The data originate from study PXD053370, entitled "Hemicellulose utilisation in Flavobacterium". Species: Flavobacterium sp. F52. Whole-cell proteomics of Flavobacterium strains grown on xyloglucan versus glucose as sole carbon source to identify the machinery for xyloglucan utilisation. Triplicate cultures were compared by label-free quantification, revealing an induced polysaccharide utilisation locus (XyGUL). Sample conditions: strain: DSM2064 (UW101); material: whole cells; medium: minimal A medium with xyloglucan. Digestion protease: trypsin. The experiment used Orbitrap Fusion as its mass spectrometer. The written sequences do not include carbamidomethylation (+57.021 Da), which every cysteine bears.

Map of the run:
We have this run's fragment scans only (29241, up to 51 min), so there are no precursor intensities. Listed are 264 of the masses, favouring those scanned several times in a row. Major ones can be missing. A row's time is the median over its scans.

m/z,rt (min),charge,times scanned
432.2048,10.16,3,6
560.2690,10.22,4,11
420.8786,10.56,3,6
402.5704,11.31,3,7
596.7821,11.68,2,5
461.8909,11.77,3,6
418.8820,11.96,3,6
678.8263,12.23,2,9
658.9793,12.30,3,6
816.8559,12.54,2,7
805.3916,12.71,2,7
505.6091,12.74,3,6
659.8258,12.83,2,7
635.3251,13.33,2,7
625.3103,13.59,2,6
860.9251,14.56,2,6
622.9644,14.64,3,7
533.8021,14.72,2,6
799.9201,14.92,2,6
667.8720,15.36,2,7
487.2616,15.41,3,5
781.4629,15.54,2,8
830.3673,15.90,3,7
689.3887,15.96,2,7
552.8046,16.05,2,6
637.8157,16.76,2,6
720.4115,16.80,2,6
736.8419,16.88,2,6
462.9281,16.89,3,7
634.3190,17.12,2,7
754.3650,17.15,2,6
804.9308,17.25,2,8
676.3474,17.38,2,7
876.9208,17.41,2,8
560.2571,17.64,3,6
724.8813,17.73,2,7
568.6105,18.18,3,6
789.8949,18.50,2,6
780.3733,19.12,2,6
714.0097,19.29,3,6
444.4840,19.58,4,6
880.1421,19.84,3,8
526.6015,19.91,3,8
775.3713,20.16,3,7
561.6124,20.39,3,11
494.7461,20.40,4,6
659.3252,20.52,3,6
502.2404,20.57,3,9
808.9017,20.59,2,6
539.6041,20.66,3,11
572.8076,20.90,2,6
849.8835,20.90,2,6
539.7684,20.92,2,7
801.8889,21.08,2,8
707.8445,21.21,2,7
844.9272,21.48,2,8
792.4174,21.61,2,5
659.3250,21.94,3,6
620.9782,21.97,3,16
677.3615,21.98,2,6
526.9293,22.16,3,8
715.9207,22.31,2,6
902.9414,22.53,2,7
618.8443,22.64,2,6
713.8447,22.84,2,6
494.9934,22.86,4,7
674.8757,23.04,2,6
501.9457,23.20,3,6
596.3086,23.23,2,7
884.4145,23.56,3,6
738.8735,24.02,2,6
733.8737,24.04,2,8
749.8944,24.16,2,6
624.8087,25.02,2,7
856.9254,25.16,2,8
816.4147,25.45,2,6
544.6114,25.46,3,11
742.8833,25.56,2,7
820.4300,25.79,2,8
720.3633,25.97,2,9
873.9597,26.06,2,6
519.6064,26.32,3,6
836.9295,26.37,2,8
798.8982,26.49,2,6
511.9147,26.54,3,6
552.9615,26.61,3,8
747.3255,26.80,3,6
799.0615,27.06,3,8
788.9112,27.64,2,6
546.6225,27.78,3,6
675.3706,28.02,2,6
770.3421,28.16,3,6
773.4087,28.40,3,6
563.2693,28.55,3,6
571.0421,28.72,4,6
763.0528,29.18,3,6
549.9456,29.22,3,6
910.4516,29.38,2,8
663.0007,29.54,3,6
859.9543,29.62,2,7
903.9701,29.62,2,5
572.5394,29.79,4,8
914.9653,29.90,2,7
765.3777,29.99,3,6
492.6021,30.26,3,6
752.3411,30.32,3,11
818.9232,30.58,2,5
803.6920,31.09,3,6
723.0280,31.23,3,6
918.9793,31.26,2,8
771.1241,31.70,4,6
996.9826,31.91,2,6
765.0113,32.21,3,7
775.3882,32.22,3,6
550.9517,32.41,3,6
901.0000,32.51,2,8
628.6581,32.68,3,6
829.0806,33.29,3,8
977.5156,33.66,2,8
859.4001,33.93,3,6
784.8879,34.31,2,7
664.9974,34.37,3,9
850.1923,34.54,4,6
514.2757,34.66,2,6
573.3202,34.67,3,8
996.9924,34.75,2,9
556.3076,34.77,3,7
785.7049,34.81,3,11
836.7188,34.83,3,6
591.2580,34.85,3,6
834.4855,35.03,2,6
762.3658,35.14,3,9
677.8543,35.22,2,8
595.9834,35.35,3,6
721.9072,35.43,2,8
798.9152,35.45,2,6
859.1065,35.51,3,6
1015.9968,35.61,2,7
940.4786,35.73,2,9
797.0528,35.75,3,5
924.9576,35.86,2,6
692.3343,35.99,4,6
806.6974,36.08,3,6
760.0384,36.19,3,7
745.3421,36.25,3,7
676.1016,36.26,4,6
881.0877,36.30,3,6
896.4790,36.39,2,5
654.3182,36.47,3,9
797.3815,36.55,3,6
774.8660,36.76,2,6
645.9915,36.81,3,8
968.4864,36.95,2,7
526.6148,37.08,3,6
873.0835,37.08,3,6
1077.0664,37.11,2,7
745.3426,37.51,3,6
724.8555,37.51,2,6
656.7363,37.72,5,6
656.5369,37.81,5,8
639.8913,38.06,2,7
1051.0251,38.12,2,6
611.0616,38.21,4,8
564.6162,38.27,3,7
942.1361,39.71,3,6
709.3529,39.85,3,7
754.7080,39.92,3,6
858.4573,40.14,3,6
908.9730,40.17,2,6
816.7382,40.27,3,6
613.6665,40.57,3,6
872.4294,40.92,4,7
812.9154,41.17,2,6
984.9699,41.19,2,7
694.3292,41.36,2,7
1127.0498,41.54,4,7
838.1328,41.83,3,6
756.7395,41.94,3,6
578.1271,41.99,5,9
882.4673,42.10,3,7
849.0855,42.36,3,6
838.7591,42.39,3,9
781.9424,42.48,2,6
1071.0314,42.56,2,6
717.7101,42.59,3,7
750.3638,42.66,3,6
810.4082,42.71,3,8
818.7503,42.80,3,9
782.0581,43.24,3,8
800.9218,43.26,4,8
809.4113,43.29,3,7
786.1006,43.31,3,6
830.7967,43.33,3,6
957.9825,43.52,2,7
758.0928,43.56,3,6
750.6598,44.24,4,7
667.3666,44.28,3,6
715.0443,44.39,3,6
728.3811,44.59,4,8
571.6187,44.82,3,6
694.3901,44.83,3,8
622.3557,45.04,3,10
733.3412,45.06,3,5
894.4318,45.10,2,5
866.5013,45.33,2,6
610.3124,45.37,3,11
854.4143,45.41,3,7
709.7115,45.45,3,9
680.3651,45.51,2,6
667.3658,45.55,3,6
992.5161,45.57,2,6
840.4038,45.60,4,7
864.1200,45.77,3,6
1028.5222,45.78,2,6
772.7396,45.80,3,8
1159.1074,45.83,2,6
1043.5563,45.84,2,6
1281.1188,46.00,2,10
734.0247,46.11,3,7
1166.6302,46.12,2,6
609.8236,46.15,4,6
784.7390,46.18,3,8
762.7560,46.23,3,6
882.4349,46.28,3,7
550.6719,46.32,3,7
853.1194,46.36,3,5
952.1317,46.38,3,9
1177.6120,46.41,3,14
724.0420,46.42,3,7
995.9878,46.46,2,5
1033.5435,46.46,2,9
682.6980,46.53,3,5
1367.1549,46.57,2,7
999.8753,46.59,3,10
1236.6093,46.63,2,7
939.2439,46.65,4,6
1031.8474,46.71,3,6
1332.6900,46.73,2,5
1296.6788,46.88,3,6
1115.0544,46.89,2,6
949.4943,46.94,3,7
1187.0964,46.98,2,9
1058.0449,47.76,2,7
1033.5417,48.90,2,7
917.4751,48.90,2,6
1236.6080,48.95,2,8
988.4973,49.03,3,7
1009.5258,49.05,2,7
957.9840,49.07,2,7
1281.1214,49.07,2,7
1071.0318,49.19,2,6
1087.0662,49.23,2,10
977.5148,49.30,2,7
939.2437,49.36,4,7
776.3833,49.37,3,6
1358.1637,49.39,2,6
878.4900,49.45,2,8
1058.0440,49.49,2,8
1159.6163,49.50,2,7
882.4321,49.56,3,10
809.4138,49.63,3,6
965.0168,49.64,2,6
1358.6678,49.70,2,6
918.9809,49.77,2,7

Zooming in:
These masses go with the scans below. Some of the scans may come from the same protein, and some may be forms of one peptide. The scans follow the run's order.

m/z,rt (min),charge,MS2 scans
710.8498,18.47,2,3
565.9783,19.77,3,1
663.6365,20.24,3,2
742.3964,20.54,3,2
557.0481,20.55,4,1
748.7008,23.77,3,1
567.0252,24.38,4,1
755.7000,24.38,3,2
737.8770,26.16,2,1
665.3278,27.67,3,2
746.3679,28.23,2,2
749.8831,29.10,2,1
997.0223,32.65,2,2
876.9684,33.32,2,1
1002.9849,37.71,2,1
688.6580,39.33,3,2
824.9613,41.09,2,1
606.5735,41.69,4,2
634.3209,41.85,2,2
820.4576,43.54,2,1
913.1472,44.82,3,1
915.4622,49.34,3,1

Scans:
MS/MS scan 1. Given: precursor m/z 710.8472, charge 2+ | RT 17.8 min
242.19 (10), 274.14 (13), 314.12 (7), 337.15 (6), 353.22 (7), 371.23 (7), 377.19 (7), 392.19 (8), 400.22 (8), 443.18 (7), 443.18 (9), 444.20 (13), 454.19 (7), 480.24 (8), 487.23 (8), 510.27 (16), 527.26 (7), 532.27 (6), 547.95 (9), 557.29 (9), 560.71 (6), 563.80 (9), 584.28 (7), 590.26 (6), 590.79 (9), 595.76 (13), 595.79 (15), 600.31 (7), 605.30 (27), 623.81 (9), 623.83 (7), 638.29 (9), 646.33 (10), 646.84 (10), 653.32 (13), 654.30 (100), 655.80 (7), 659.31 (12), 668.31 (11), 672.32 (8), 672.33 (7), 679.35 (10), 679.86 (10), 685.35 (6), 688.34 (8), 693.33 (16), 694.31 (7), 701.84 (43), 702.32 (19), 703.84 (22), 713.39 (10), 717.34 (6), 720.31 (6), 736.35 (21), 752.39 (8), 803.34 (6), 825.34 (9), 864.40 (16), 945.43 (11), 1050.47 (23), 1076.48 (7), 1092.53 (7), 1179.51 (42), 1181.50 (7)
Matched peaks: y3 +MAR (377.19), y5 +EV (605.30), y6 +M (736.35), y7 +Q (864.40), y9 +GE (1050.47), y10 +E (1179.51), y10²⁺ (590.26), y11²⁺ +K (654.30), b3 +LKE (371.23), b5 +GE (557.29), b6 +Q (685.35), b8 +ME (945.43), b11²⁺ +VMA (623.81), b3-H2O (353.22), parent-H2O²⁺ (701.84), parent-NH3²⁺ (702.32)
Peptide matches:
- LKEGEQMEVMAR - almost certain

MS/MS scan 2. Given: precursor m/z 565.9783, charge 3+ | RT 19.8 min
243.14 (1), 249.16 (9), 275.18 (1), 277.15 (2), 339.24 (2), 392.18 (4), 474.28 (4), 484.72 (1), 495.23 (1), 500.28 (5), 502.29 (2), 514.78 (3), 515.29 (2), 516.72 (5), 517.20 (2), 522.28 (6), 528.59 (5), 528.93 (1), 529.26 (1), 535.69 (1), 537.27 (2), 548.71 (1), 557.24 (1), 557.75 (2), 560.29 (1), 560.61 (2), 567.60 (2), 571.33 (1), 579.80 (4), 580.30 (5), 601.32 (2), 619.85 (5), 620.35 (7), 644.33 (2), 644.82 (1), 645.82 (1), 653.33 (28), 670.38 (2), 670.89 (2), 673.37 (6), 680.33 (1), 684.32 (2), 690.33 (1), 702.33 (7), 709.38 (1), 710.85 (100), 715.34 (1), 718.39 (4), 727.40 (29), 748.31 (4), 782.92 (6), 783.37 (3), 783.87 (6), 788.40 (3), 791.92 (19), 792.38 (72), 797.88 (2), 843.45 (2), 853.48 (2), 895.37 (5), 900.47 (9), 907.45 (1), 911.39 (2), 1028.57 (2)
Matched peaks: y5 (500.28), y6 +T (601.32), y8 +EI (843.45), y9 +G (900.47), y10 +K (1028.57), y10²⁺ (514.78), y11²⁺ +L (571.33), y12²⁺ +P (619.85), y13²⁺ +T (670.38), y15²⁺ +GG (727.40), y16²⁺ +E (791.92), b9 (853.48), y15-H2O²⁺ (718.39), y16-H2O²⁺ (782.92), b6-H2O (537.27), internal-PLK (339.24), y12²⁺ isotope (620.35), y13²⁺ isotope (670.89)
Peptide matches:
- IEGGTPLKGEITPQGAK - almost certain
Likely co-fragmented peptide: LYDFDRVDAQGNKR, charge 3, m/z 566.28; its peaks: b2 (277.15), b3 (392.18), y4 (474.28), y6 (673.37), y7 (788.40)

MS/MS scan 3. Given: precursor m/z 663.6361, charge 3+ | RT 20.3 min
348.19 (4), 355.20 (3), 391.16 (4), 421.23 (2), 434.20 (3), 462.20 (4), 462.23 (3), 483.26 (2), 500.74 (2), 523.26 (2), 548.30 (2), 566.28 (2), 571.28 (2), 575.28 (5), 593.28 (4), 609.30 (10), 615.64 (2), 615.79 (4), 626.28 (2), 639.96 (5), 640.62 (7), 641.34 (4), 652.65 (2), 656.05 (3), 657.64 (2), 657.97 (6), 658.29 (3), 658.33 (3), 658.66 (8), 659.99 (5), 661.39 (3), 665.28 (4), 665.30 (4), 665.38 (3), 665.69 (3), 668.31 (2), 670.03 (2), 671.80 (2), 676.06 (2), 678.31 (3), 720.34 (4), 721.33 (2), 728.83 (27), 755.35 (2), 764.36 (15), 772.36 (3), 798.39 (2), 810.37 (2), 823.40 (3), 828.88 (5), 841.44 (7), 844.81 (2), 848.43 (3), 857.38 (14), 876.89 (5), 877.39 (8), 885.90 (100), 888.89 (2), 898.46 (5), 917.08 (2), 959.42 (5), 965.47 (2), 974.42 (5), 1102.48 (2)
Matched peaks: y3 +NSK (348.19), y4 +N (462.23), y5 +F (609.30), y6 +Y (772.36), y8 +DS (974.42), y9 +Q (1102.48), y10²⁺ +K (615.79), y12²⁺ +PE (728.83), y14²⁺ +EA (828.88), y15²⁺ +G (857.38), y16²⁺ +G (885.90), y17²⁺ +F (959.42), y17³⁺ (639.96), b5 (462.20), y6-NH3 (755.35), y11-NH3²⁺ (671.80), y12-NH3²⁺ (720.34), y16-H2O²⁺ (876.89), y16-NH3²⁺ (877.39), a5 (434.20), parent-H2O³⁺ (657.64), parent-NH3³⁺ (657.97), internal-PEK (355.20), internal-FGGE (391.16)
Peptide matches:
- AFGGEAPEKQDSYFNNSK - almost certain

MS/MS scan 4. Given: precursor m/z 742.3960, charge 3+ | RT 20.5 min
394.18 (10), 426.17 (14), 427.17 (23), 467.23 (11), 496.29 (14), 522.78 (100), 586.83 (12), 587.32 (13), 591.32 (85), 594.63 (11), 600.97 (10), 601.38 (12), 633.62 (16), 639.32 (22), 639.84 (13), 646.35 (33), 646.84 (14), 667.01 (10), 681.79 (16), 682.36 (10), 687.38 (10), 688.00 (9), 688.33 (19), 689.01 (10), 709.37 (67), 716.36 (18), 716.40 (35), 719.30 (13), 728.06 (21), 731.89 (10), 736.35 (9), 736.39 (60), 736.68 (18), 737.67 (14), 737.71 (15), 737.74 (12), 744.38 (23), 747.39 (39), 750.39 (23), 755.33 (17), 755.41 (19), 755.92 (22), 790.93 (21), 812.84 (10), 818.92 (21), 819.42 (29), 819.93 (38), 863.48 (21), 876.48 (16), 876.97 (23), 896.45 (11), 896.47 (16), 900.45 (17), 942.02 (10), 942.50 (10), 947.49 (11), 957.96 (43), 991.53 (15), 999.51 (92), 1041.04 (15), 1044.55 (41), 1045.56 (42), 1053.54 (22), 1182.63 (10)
Matched peaks: y6 (646.35), y7 +T (747.39), y9 +TV (947.49), y10 +P (1044.55), y10²⁺ (522.78), y11²⁺ +K (586.83), y14²⁺ +HSL (755.41), y15²⁺ +E (819.93), y16²⁺ +I (876.48), y17²⁺ +M (942.02), y18²⁺ +D (999.51), y19³⁺ +K (709.37), b5 (587.32), b6 +E (716.36), b9 +HSL (1053.54), b10²⁺ +K (591.32), b11²⁺ +P (639.84), b16²⁺ (896.47), parent-H2O³⁺ (736.39), y14²⁺ isotope (755.92), y16²⁺ isotope (876.97), y10 isotope (1045.56)
Peptide matches:
- VKDMIEHSLKPTVTPDTSVK - almost certain

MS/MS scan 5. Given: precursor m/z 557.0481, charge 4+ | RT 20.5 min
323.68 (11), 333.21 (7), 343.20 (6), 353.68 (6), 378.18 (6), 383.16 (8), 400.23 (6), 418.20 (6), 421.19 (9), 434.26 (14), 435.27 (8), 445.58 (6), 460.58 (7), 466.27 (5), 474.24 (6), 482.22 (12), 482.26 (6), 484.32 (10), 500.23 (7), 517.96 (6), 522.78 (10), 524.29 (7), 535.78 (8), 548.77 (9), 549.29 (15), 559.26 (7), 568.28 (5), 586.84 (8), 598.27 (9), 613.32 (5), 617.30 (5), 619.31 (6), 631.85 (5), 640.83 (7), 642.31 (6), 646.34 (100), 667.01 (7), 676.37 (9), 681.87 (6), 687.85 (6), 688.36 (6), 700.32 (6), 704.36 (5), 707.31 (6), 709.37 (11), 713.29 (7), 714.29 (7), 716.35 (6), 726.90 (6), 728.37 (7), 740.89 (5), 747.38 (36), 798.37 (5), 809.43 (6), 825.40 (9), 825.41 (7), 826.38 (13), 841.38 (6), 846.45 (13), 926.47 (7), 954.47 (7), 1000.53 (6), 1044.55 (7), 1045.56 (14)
Same neutral mass as scan 4, in a different charge state and at about the same time. Recurring here: scan 4's b6, y6, y7, y10, y10²⁺, y11²⁺ and y19³⁺.
Matched peaks: y3 +SVK (333.21), y4 +T (434.26), y5 +D (549.29), y6 +P (646.34), y6²⁺ (323.68), y7 +T (747.38), y8 +V (846.45), y10 +PT (1044.55), y10²⁺ (522.78), y11²⁺ +K (586.84), y19³⁺ (709.37), b3 +VKD (343.20), b4 +M (474.24), b6 +IE (716.35), b12³⁺ (460.58), b12-NH3²⁺ (681.87), a6 (688.36), internal-HSLK (466.27), internal-PDTSV (500.23)
Peptide matches:
- VKDMIEHSLKPTVTPDTSVK - almost certain

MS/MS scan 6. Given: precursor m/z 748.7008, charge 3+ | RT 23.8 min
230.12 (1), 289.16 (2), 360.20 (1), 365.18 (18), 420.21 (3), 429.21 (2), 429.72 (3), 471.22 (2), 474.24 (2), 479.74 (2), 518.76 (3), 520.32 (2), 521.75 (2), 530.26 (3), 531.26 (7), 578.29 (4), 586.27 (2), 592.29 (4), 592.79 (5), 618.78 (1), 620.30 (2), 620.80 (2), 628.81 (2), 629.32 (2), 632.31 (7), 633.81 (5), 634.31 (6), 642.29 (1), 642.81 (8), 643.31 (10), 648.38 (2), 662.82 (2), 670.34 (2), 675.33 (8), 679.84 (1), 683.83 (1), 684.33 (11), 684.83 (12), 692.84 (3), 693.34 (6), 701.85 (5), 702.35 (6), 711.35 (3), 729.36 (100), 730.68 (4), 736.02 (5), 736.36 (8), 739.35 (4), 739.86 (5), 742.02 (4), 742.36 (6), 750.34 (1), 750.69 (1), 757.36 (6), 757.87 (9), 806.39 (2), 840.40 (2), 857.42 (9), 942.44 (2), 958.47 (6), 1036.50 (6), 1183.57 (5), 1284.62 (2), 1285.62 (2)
Matched peaks: nothing assigned
Peptide matches: not identified
Part of the spectrum fits: GLIVHQGTDDFTTQPTGNAGGR, charge 3, m/z 748.03; its peaks: y3 (289.16), y4 (360.20), y5 (474.24), b5 (520.32), y6 (531.26), y7 (632.31), b6 (648.38), y8 (729.36), y9 (857.42), y10 (958.47), b10 (1036.50), b11 (1183.57), b12 (1284.62)

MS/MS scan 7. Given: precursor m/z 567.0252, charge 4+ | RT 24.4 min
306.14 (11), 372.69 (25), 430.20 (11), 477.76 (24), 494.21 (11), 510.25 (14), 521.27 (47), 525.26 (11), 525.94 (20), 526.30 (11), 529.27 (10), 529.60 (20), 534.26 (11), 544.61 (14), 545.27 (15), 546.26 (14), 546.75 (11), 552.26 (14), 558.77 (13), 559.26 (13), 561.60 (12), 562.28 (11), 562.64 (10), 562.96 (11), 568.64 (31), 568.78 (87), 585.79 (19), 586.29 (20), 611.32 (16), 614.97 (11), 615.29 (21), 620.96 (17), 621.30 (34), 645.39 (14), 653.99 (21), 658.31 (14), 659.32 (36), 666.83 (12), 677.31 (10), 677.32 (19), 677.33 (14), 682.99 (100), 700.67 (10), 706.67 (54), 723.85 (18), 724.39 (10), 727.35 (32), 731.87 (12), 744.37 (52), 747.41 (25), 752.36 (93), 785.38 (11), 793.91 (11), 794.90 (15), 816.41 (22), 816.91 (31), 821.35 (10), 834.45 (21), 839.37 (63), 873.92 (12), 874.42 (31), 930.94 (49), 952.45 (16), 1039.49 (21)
Matched peaks: y6 (744.37), y6²⁺ (372.69), y8²⁺ +PI (477.76), y9²⁺ +S (521.27), y10²⁺ +E (585.79), y11²⁺ +F (659.32), y12²⁺ +E (723.85), y13²⁺ +G (752.36), y14²⁺ +K (816.41), y14³⁺ (544.61), y15²⁺ +D (873.92), y16²⁺ +N (930.94), y16³⁺ (620.96), y17³⁺ +V (653.99), y18³⁺ +S (682.99), y19³⁺ +A (706.67), b3 +FAS (306.14), y6-NH3 (727.35), y10²⁺ isotope (586.29), y16³⁺ isotope (621.30), y14²⁺ isotope (816.91)
Peptide matches:
- FASVNDKGEFESPIPSDNRR - almost certain

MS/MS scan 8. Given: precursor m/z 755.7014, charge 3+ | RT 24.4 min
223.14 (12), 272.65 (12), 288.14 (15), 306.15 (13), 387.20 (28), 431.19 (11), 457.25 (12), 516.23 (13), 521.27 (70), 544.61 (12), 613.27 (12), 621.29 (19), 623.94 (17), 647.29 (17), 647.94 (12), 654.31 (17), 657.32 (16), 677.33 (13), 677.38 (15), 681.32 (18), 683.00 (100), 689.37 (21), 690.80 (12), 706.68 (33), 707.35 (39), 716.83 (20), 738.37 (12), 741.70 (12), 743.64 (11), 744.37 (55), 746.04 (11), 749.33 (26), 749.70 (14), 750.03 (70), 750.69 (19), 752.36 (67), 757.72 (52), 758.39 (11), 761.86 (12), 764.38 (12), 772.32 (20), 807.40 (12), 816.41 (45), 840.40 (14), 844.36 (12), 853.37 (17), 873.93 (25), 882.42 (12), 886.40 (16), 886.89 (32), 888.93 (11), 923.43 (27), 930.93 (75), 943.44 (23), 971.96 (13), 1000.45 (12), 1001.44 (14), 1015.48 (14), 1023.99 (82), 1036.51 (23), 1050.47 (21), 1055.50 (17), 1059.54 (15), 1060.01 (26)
The same neutral mass as scan 7, in a different charge state and at about the same time. The peaks in common include scan 7's y6, y9²⁺, y13²⁺, y14²⁺, y15²⁺, y16²⁺, y18³⁺ and y19³⁺.
Matched peaks: y3²⁺ +NRR (223.14), y6 +PSD (744.37), y9²⁺ +SPI (521.27), y13²⁺ (752.36), y14²⁺ +K (816.41), y15²⁺ +D (873.93), y16²⁺ +N (930.93), y18²⁺ +SV (1023.99), y18³⁺ (683.00), y19³⁺ +A (706.68), b3 +FAS (306.15), y14-H2O²⁺ (807.40), y17-NH3²⁺ (971.96), y18-NH3²⁺ (1015.48), b3-H2O (288.14), b4-H2O (387.20), b12-H2O²⁺ (647.29), parent-H2O³⁺ (749.70), parent-NH3³⁺ (750.03)
Peptide matches:
- FASVNDKGEFESPIPSDNRR - highly likely

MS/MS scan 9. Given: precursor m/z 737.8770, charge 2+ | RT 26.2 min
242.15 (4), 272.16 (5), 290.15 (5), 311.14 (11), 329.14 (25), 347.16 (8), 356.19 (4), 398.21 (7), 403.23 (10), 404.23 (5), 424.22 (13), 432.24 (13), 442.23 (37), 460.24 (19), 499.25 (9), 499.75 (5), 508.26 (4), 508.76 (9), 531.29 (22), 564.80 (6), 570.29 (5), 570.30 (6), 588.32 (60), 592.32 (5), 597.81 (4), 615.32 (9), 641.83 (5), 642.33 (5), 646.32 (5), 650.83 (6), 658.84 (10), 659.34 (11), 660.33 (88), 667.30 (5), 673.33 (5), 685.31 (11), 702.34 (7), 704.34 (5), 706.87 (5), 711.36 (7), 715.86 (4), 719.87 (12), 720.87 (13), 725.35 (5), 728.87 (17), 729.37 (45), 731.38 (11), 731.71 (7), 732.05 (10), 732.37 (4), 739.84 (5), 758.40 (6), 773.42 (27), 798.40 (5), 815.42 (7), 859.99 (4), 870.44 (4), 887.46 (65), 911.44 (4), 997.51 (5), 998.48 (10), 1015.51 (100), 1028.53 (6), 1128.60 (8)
Matched peaks: y2 +DR (290.15), y3 +I (403.23), y4 +Q (531.29), y5 +E (660.33), y6 +I (773.42), y7 +N (887.46), y8 +Q (1015.51), y8²⁺ (508.26), y9 +I (1128.60), y9²⁺ (564.80), y10²⁺ +T (615.32), y11²⁺ +S (658.84), b4 (347.16), b5 +I (460.24), b7 +QN (702.34), b8 +I (815.42), y5-H2O (642.33), y7-NH3 (870.44), y8-H2O (997.51), y8-NH3 (998.48), y8-H2O²⁺ (499.25), y8-NH3²⁺ (499.75), b4-H2O (329.14), b5-H2O (442.23), b6-H2O (570.29), b7-NH3 (685.31), b8-NH3 (798.40), a5 (432.24), parent-H2O²⁺ (728.87), parent-NH3²⁺ (729.37), internal-IQ (242.15), internal-IQN (356.19), y11²⁺ isotope (659.34)
Peptide matches:
- GTSTIQNIEQIDR - almost certain

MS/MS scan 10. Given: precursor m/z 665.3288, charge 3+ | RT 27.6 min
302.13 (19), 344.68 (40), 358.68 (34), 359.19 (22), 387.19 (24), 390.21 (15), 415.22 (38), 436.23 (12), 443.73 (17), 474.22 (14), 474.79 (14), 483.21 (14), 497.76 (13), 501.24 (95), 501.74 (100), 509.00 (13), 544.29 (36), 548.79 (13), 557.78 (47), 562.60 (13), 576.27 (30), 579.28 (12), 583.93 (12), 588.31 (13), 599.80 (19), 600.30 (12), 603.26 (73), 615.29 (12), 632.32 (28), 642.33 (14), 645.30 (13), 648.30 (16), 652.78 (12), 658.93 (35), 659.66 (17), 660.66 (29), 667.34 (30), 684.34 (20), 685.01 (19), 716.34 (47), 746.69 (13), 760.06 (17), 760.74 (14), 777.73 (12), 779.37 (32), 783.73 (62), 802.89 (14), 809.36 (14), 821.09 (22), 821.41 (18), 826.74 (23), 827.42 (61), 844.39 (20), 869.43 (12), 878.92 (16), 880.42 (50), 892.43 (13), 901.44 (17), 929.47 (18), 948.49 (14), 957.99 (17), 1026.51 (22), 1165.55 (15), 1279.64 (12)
Matched peaks: y6 (779.37), y7 +T (880.42), y10 +GDL (1165.55), b4 (474.22), b5 +E (603.26), b5²⁺ (302.13), b6 +I (716.34), b6²⁺ (358.68), b7²⁺ +I (415.22), b8²⁺ +G (443.73), b9²⁺ +D (501.24), b10²⁺ +L (557.78), b14²⁺ (802.89), y5-NH3 (648.30), b8-NH3 (869.43), b11-NH3²⁺ (599.80), parent-NH3³⁺ (659.66), internal-GDLT (387.19), b9²⁺ isotope (501.74)
Peptide matches:
- HQAHEIIGDLTNFQDQK - almost certain

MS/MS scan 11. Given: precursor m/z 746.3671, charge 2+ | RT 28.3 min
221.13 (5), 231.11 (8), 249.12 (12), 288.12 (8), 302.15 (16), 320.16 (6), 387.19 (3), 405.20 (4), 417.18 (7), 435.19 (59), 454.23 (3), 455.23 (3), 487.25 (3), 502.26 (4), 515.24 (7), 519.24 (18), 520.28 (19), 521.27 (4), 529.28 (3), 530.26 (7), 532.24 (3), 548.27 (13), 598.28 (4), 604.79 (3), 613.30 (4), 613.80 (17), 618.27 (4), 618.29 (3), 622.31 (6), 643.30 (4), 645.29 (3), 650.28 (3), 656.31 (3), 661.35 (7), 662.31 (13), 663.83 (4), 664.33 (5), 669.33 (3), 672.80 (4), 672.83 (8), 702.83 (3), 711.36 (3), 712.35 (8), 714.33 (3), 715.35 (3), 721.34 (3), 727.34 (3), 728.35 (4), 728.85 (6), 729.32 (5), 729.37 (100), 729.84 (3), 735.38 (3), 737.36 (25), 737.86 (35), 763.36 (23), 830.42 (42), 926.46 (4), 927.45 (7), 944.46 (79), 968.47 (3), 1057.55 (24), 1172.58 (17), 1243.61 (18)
Matched peaks: y3 +EEK (405.20), y4 +N (519.24), y6 +PL (729.37), y7 +T (830.42), y8 +N (944.46), y9 +I (1057.55), y9²⁺ (529.28), y10 +D (1172.58), y11 +A (1243.61), y11²⁺ (622.31), y12²⁺ +T (672.83), b2 +FT (249.12), b3 +A (320.16), b4 +D (435.19), b5 +I (548.27), b6 +N (662.31), b7 +T (763.36), y3-H2O (387.19), y6-H2O (711.36), y6-NH3 (712.35), y8-H2O (926.46), y8-NH3 (927.45), y9-H2O²⁺ (520.28), y11-H2O²⁺ (613.30), y11-NH3²⁺ (613.80), y12-H2O²⁺ (663.83), b2-H2O (231.11), b3-H2O (302.15), b4-H2O (417.18), b5-H2O (530.26), b6-NH3 (645.29), a2 (221.13), parent-H2O²⁺ (737.36), parent-NH3²⁺ (737.86), internal-TAD (288.12), internal-PLNE (454.23), y12-H2O²⁺ isotope (664.33)
Peptide matches:
- FTADINTPLNEEK - almost certain

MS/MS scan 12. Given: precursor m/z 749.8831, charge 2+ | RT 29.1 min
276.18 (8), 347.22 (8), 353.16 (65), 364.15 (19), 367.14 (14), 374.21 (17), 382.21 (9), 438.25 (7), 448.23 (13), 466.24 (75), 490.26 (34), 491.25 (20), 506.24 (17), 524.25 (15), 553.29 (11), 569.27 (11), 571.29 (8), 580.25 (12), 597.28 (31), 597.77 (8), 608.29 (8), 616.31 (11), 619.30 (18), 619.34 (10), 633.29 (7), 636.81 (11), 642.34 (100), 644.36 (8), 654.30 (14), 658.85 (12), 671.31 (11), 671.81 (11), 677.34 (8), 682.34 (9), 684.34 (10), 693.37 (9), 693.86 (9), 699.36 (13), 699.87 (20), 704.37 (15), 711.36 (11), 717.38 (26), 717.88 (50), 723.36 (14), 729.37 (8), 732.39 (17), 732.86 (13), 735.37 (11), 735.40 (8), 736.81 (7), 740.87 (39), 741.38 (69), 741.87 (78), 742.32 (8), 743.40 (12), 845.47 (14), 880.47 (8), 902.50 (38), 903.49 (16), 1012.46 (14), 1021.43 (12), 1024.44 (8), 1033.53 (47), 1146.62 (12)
Matched peaks: y5 (490.26), y6 +E (619.30), y7 +L (732.39), y8 +L (845.47), y9 +G (902.50), y10 +M (1033.53), y11 +L (1146.62), y12²⁺ +H (642.34), y13²⁺ +N (699.36), b3 +TNH (353.16), b4 +L (466.24), b5 +M (597.28), b6 +G (654.30), b8 +LL (880.47), b4-H2O (448.23), b5-NH3 (580.25), a4 (438.25), parent-H2O²⁺ (740.87), parent-NH3²⁺ (741.38), parent-NH3²⁺ isotope (741.87)
Peptide matches:
- TNHLMGLLEGTNAK - almost certain

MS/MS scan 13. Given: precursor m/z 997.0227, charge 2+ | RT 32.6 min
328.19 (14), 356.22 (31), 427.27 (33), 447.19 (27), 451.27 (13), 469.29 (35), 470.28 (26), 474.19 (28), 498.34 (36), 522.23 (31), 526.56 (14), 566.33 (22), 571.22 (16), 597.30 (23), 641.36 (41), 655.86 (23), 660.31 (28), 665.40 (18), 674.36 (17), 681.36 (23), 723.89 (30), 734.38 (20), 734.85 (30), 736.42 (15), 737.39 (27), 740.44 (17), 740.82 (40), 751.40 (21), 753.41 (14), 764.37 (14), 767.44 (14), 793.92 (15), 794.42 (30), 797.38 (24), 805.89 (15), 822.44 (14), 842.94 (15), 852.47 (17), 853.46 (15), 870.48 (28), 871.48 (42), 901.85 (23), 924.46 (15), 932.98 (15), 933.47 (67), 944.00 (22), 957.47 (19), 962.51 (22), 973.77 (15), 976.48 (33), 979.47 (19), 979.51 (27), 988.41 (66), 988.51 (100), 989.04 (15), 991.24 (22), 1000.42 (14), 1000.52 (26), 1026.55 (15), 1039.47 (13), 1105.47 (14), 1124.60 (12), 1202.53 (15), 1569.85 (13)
Matched peaks: y6 (797.38), y13²⁺ (734.38), y17²⁺ (932.98), b3 +KQA (328.19), b4 +V (427.27), b6 +VD (641.36), b8 +QT (870.48), b10 +VG (1026.55), b13²⁺ +GIN (655.86), b14²⁺ +Y (737.39), b15²⁺ +L (793.92), y17-NH3²⁺ (924.46), b7-H2O (751.40), b8-NH3 (853.46), b15-NH3 (1569.85), parent-NH3²⁺ (988.51)
Peptide matches:
- KQAVVDQTVGGINYLMEK - almost certain

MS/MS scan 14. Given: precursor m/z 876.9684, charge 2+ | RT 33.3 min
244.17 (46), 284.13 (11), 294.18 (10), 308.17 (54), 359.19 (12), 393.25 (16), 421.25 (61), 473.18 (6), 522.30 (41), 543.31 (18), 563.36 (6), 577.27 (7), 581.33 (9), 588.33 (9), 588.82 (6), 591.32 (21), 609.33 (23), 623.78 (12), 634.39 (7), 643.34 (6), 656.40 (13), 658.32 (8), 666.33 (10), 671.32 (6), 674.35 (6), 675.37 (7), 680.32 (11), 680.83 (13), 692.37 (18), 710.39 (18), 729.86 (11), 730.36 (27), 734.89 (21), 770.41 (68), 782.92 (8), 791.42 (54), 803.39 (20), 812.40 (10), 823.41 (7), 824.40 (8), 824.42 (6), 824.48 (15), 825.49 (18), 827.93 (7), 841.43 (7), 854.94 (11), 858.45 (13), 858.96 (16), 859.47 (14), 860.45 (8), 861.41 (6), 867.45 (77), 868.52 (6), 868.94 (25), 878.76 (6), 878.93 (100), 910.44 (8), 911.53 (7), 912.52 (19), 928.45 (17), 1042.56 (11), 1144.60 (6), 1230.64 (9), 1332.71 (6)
Matched peaks: nothing assigned
Peptide matches: unidentified
Part of the spectrum fits: GIHLTSTMSPAIALDPK, charge 2, m/z 876.47; its peaks: b3 (308.17), y3 (359.19), b4 (421.25), b5 (522.30), y5 (543.31), b6 (609.33), y6 (656.40), b7 (710.39), b8 (841.43), b9 (928.45), y10 (1042.56), y12 (1230.64)

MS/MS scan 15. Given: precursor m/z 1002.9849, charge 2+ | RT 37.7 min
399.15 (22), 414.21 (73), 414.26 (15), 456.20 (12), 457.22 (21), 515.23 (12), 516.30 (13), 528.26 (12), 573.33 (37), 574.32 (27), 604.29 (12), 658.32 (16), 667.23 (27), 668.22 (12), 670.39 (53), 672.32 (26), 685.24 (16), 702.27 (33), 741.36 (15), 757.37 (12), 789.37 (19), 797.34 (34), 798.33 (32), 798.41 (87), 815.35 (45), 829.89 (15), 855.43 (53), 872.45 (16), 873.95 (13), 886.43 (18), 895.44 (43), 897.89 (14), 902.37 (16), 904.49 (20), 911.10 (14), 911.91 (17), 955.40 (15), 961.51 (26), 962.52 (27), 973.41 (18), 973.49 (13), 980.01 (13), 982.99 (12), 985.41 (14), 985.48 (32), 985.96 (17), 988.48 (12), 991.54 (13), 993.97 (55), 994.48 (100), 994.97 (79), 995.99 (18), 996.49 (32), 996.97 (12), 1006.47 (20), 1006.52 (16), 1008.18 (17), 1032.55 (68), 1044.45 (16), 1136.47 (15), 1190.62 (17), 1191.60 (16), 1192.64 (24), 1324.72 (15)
Matched peaks: y6 (573.33), y9 +SLM (904.49), y10 +G (961.51), y11 +A (1032.55), y13 +SA (1190.62), y18²⁺ (895.44), b6 (702.27), b7 +L (815.35), b8 +S (902.37), b9 +A (973.41), b10 +A (1044.45), y18-H2O²⁺ (886.43), b6-NH3 (685.24), b7-H2O (797.34), b7-NH3 (798.33), b9-H2O (955.40), parent-H2O²⁺ (993.97), parent-NH3²⁺ (994.48), y10 isotope (962.52)
Peptide matches:
- TNQNDELSAAGSLMGNALAK - highly likely

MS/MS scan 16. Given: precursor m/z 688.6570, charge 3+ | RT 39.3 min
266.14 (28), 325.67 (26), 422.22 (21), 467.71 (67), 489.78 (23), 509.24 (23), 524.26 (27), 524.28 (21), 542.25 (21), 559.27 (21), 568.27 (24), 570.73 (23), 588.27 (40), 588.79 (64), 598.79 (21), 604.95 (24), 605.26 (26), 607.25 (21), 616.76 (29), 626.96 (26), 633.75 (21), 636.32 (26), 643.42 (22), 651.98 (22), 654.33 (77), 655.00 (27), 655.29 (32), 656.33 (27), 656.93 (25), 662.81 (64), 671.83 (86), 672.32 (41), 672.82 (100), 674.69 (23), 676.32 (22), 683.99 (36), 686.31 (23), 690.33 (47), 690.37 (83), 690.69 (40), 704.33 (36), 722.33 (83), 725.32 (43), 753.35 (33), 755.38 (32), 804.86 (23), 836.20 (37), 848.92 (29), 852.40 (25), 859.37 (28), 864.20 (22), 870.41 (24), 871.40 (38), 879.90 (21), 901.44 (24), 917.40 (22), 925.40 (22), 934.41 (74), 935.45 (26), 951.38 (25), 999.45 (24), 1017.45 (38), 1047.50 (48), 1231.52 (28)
Matched peaks: y5 (654.33), y6 +T (755.38), y7 +D (870.41), y8 +F (1017.45), y8²⁺ (509.24), y11²⁺ +PDL (671.83), y12²⁺ +Y (753.35), b5 (559.27), b6 +Y (722.33), b8 +PD (934.41), b8²⁺ (467.71), b9 +L (1047.50), b9²⁺ (524.26), b11²⁺ +FD (655.29), y7-H2O (852.40), y8-H2O (999.45), y11-H2O²⁺ (662.81), b5-NH3 (542.25), b6-H2O (704.33), b8-NH3 (917.40), b10-H2O²⁺ (588.79), internal-PDLFD (588.27)
Peptide matches:
- EKSDVYPDLFDTMYVNK - highly likely

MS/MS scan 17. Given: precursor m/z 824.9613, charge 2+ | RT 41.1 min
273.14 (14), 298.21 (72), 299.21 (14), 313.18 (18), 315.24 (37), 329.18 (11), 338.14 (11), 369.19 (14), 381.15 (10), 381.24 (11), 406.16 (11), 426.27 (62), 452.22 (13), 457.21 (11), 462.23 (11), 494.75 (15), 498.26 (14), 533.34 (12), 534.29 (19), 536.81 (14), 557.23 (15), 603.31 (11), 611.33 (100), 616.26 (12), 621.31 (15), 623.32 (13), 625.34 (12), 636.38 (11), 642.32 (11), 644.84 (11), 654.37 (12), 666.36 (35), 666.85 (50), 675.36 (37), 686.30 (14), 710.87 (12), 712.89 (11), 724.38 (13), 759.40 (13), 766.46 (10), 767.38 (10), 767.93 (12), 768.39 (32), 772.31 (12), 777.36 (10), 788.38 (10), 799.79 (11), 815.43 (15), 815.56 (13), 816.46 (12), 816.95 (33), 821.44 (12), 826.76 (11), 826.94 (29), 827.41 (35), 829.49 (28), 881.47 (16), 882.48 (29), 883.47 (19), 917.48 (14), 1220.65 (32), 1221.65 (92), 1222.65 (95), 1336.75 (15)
Matched peaks: nothing assigned
Peptide matches: unassigned
Part of the spectrum fits: LAIQPELLFSTQGTK, charge 2, m/z 823.46; its peaks: b3 (298.21), b4 (426.27), y5 (534.29), y7 (768.39), y8 (881.47), y11 (1220.65)

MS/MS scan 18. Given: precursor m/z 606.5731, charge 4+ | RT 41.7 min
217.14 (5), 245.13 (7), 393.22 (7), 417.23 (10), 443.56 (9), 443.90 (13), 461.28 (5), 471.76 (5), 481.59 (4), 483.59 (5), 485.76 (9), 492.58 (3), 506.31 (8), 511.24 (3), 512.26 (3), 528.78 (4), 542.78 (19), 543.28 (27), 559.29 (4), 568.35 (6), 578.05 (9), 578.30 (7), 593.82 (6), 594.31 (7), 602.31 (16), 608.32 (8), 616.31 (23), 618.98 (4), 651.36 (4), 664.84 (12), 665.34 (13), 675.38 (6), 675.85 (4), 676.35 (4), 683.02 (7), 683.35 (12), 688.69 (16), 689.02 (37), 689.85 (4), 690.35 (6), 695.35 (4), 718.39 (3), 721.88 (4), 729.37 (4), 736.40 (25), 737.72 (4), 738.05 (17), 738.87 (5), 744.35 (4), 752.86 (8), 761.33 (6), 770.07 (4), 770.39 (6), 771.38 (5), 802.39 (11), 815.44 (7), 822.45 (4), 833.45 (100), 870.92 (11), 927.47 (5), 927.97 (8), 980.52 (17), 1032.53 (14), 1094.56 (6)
Matched peaks: nothing assigned
Peptide matches: unknown
Part of the spectrum fits: IPFPLLHVDTGHNFPETIAFR, charge 4, m/z 606.07; its peaks: y3 (393.22), y4 (506.31), b5 (568.35), y6 (736.40), y7 (833.45), y8 (980.52), y9 (1094.56)

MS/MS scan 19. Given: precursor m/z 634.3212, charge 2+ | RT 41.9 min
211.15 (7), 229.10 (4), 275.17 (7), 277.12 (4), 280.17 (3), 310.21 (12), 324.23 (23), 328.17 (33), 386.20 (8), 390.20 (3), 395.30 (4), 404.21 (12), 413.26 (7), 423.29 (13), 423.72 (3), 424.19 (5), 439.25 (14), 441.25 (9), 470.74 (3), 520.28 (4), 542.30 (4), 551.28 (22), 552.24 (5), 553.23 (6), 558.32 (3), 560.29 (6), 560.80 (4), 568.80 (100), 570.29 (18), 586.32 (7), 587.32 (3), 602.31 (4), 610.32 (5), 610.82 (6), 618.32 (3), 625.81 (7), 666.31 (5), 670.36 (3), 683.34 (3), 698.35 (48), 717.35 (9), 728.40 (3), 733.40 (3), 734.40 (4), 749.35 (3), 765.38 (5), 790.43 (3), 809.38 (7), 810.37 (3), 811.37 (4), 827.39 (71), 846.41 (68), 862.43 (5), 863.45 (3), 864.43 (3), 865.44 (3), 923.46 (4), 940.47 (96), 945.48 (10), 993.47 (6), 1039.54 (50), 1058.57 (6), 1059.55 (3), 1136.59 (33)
Matched peaks: y2 +QK (275.17), y3 +E (404.21), y4 +F (551.28), y5 +F (698.35), y6 +E (827.39), y7 +L (940.47), y7²⁺ (470.74), y8 +V (1039.54), y8²⁺ (520.28), y9 +P (1136.59), y9²⁺ (568.80), b2 +MP (229.10), b3 +V (328.17), b4 +L (441.25), b5 +E (570.29), b6 +F (717.35), b7 +F (864.43), b8 +E (993.47), y3-H2O (386.20), y6-H2O (809.38), y6-NH3 (810.37), y9-NH3²⁺ (560.29), b7-H2O (846.41), a4 (413.26), a5 (542.30), parent-NH3²⁺ (625.81), internal-PVL (310.21), internal-LEF (390.20), internal-EFF (424.19), internal-PVLE (439.25), internal-FFEQ (552.24), internal-PVLEF (586.32)
Peptide matches:
- MPVLEFFEQK - almost certain

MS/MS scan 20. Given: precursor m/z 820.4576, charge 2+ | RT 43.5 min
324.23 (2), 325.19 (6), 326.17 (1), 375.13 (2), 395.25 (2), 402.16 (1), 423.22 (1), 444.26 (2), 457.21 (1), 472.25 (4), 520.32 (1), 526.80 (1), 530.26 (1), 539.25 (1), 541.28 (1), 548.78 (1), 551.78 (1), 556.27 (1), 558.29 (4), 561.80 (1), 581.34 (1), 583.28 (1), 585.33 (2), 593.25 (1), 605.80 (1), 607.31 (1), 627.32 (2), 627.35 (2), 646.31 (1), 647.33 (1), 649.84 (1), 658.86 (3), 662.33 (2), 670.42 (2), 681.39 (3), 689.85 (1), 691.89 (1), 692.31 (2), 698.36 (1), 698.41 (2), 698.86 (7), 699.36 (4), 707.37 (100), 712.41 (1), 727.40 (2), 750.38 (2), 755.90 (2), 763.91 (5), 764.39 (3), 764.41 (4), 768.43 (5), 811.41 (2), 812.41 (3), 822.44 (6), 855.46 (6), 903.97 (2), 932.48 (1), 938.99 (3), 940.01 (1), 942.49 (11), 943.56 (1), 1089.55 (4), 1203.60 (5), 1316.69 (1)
Matched peaks: y4 (558.29), y6 +PL (768.43), y7 +S (855.46), y8 +S (942.49), y9 +F (1089.55), y10 +N (1203.60), y11 +I (1316.69), y11²⁺ (658.86), y12²⁺ +P (707.37), y13²⁺ +L (763.91), b3 +LLP (324.23), b6 +INF (698.41), y4-NH3 (541.28), y11-H2O²⁺ (649.84), y12-H2O²⁺ (698.36), y12-NH3²⁺ (698.86), b6-NH3 (681.39), a6 (670.42), internal-PIN (325.19), internal-PINF (472.25), internal-PINFSS (646.31)
Peptide matches:
- LLPINFSSPLYTFK - almost certain

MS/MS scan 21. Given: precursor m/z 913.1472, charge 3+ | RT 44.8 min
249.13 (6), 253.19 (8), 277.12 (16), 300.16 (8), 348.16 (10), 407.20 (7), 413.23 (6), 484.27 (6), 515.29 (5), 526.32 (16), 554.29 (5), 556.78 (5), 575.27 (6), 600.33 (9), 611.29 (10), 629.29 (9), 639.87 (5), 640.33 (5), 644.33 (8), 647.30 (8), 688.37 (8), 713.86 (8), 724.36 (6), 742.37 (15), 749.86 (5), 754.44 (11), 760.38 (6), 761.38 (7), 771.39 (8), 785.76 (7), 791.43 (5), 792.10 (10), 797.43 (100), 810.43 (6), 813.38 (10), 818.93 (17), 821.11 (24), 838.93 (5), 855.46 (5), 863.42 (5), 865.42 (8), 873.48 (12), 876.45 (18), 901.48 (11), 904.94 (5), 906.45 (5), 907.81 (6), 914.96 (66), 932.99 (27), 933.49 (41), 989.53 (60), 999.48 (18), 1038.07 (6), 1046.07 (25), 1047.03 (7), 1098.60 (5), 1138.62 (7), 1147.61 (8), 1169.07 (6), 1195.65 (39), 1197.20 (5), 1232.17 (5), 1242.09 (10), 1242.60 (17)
Matched peaks: y7 (813.38), y7²⁺ (407.20), y9 +SV (999.48), y10²⁺ +I (556.78), y13²⁺ +SNL (713.86), y15²⁺ +PI (818.93), y16²⁺ +D (876.45), y17²⁺ +I (932.99), y18²⁺ +I (989.53), y19²⁺ +I (1046.07), y22²⁺ +PTT (1195.65), y22³⁺ (797.43), y23³⁺ +A (821.11), b2 +EF (277.12), b3 +A (348.16), b6 +PTT (647.30), b7 +I (760.38), b8 +I (873.48), y15-NH3²⁺ (810.43), y21-NH3²⁺ (1138.62), b6-H2O (629.29), b7-H2O (742.37), b8-H2O (855.46), a2 (249.13), internal-PTTII (526.32), y17²⁺ isotope (933.49)
Peptide matches:
- EFAPTTIIIDPISNLISVGSEHEVR - highly likely

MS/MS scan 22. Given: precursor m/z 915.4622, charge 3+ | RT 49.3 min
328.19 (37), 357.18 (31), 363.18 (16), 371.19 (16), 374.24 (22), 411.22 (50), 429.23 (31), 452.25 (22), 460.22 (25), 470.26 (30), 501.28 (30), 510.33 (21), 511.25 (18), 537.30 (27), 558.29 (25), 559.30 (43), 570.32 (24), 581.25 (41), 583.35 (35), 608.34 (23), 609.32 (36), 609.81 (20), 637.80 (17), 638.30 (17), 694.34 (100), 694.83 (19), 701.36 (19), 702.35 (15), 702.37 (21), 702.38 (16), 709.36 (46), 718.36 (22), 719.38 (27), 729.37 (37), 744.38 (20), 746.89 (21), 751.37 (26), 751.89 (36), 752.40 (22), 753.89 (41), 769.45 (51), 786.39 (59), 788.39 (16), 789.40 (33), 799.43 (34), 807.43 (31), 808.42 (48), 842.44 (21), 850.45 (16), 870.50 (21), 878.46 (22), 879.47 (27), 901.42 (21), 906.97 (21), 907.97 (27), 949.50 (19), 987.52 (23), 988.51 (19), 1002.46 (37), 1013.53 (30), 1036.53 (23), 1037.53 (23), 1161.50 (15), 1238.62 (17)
Matched peaks: y3 +SEK (363.18), y5 +SM (581.25), y6 +L (694.34), y7 +I (807.43), y8 +A (878.46), y9 +A (949.50), y10 +S (1036.53), y12 +AM (1238.62), b8 (870.50), b5-H2O (510.33), y10 isotope (1037.53)
Peptide matches:
- LITSLNLDYSDSIAAMSAAILSMSEK - highly likely
Likely co-fragmented peptide: DVLTFGQNLSFAYINK, charge 2, m/z 915.47; its peaks: b3 (328.19), y3 (374.24), b4 (429.23), y4 (537.30), y5 (608.34), y7 (842.44)

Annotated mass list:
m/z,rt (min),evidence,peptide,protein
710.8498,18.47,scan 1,LKEGEQMEVMAR,-
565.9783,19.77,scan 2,IEGGTPLKGEITPQGAK,murA
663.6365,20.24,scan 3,AFGGEAPEKQDSYFNNSK,-
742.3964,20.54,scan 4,VKDMIEHSLKPTVTPDTSVK,-
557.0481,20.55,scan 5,VKDMIEHSLKPTVTPDTSVK,-
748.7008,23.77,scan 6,unknown,-
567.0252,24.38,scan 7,FASVNDKGEFESPIPSDNRR,acyl-CoA oxidase (A0AAC9GKA1)
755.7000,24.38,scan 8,FASVNDKGEFESPIPSDNRR,acyl-CoA oxidase (A0AAC9GKA1)
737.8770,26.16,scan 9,GTSTIQNIEQIDR,murA
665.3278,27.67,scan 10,HQAHEIIGDLTNFQDQK,-
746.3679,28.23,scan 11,FTADINTPLNEEK,-
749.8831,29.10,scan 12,TNHLMGLLEGTNAK,-
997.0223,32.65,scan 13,KQAVVDQTVGGINYLMEK,-
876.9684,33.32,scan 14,unknown,-
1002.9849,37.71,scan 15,TNQNDELSAAGSLMGNALAK,-
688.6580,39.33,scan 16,EKSDVYPDLFDTMYVNK,-
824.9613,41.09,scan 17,unknown,-
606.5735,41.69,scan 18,unknown,-
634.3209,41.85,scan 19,MPVLEFFEQK,-
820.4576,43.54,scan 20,LLPINFSSPLYTFK,-
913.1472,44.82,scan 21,EFAPTTIIIDPISNLISVGSEHEVR,-
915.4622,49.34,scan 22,LITSLNLDYSDSIAAMSAAILSMSEK,-

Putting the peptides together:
- Scans 2 and 9: 2 peptides of UDP-N-acetylglucosamine 1-carboxyvinyltransferase (murA, A0ABY0M0L1, Flavobacterium anhuiense). These scans cover residues 6-22 and 406-418 of its 437 residues.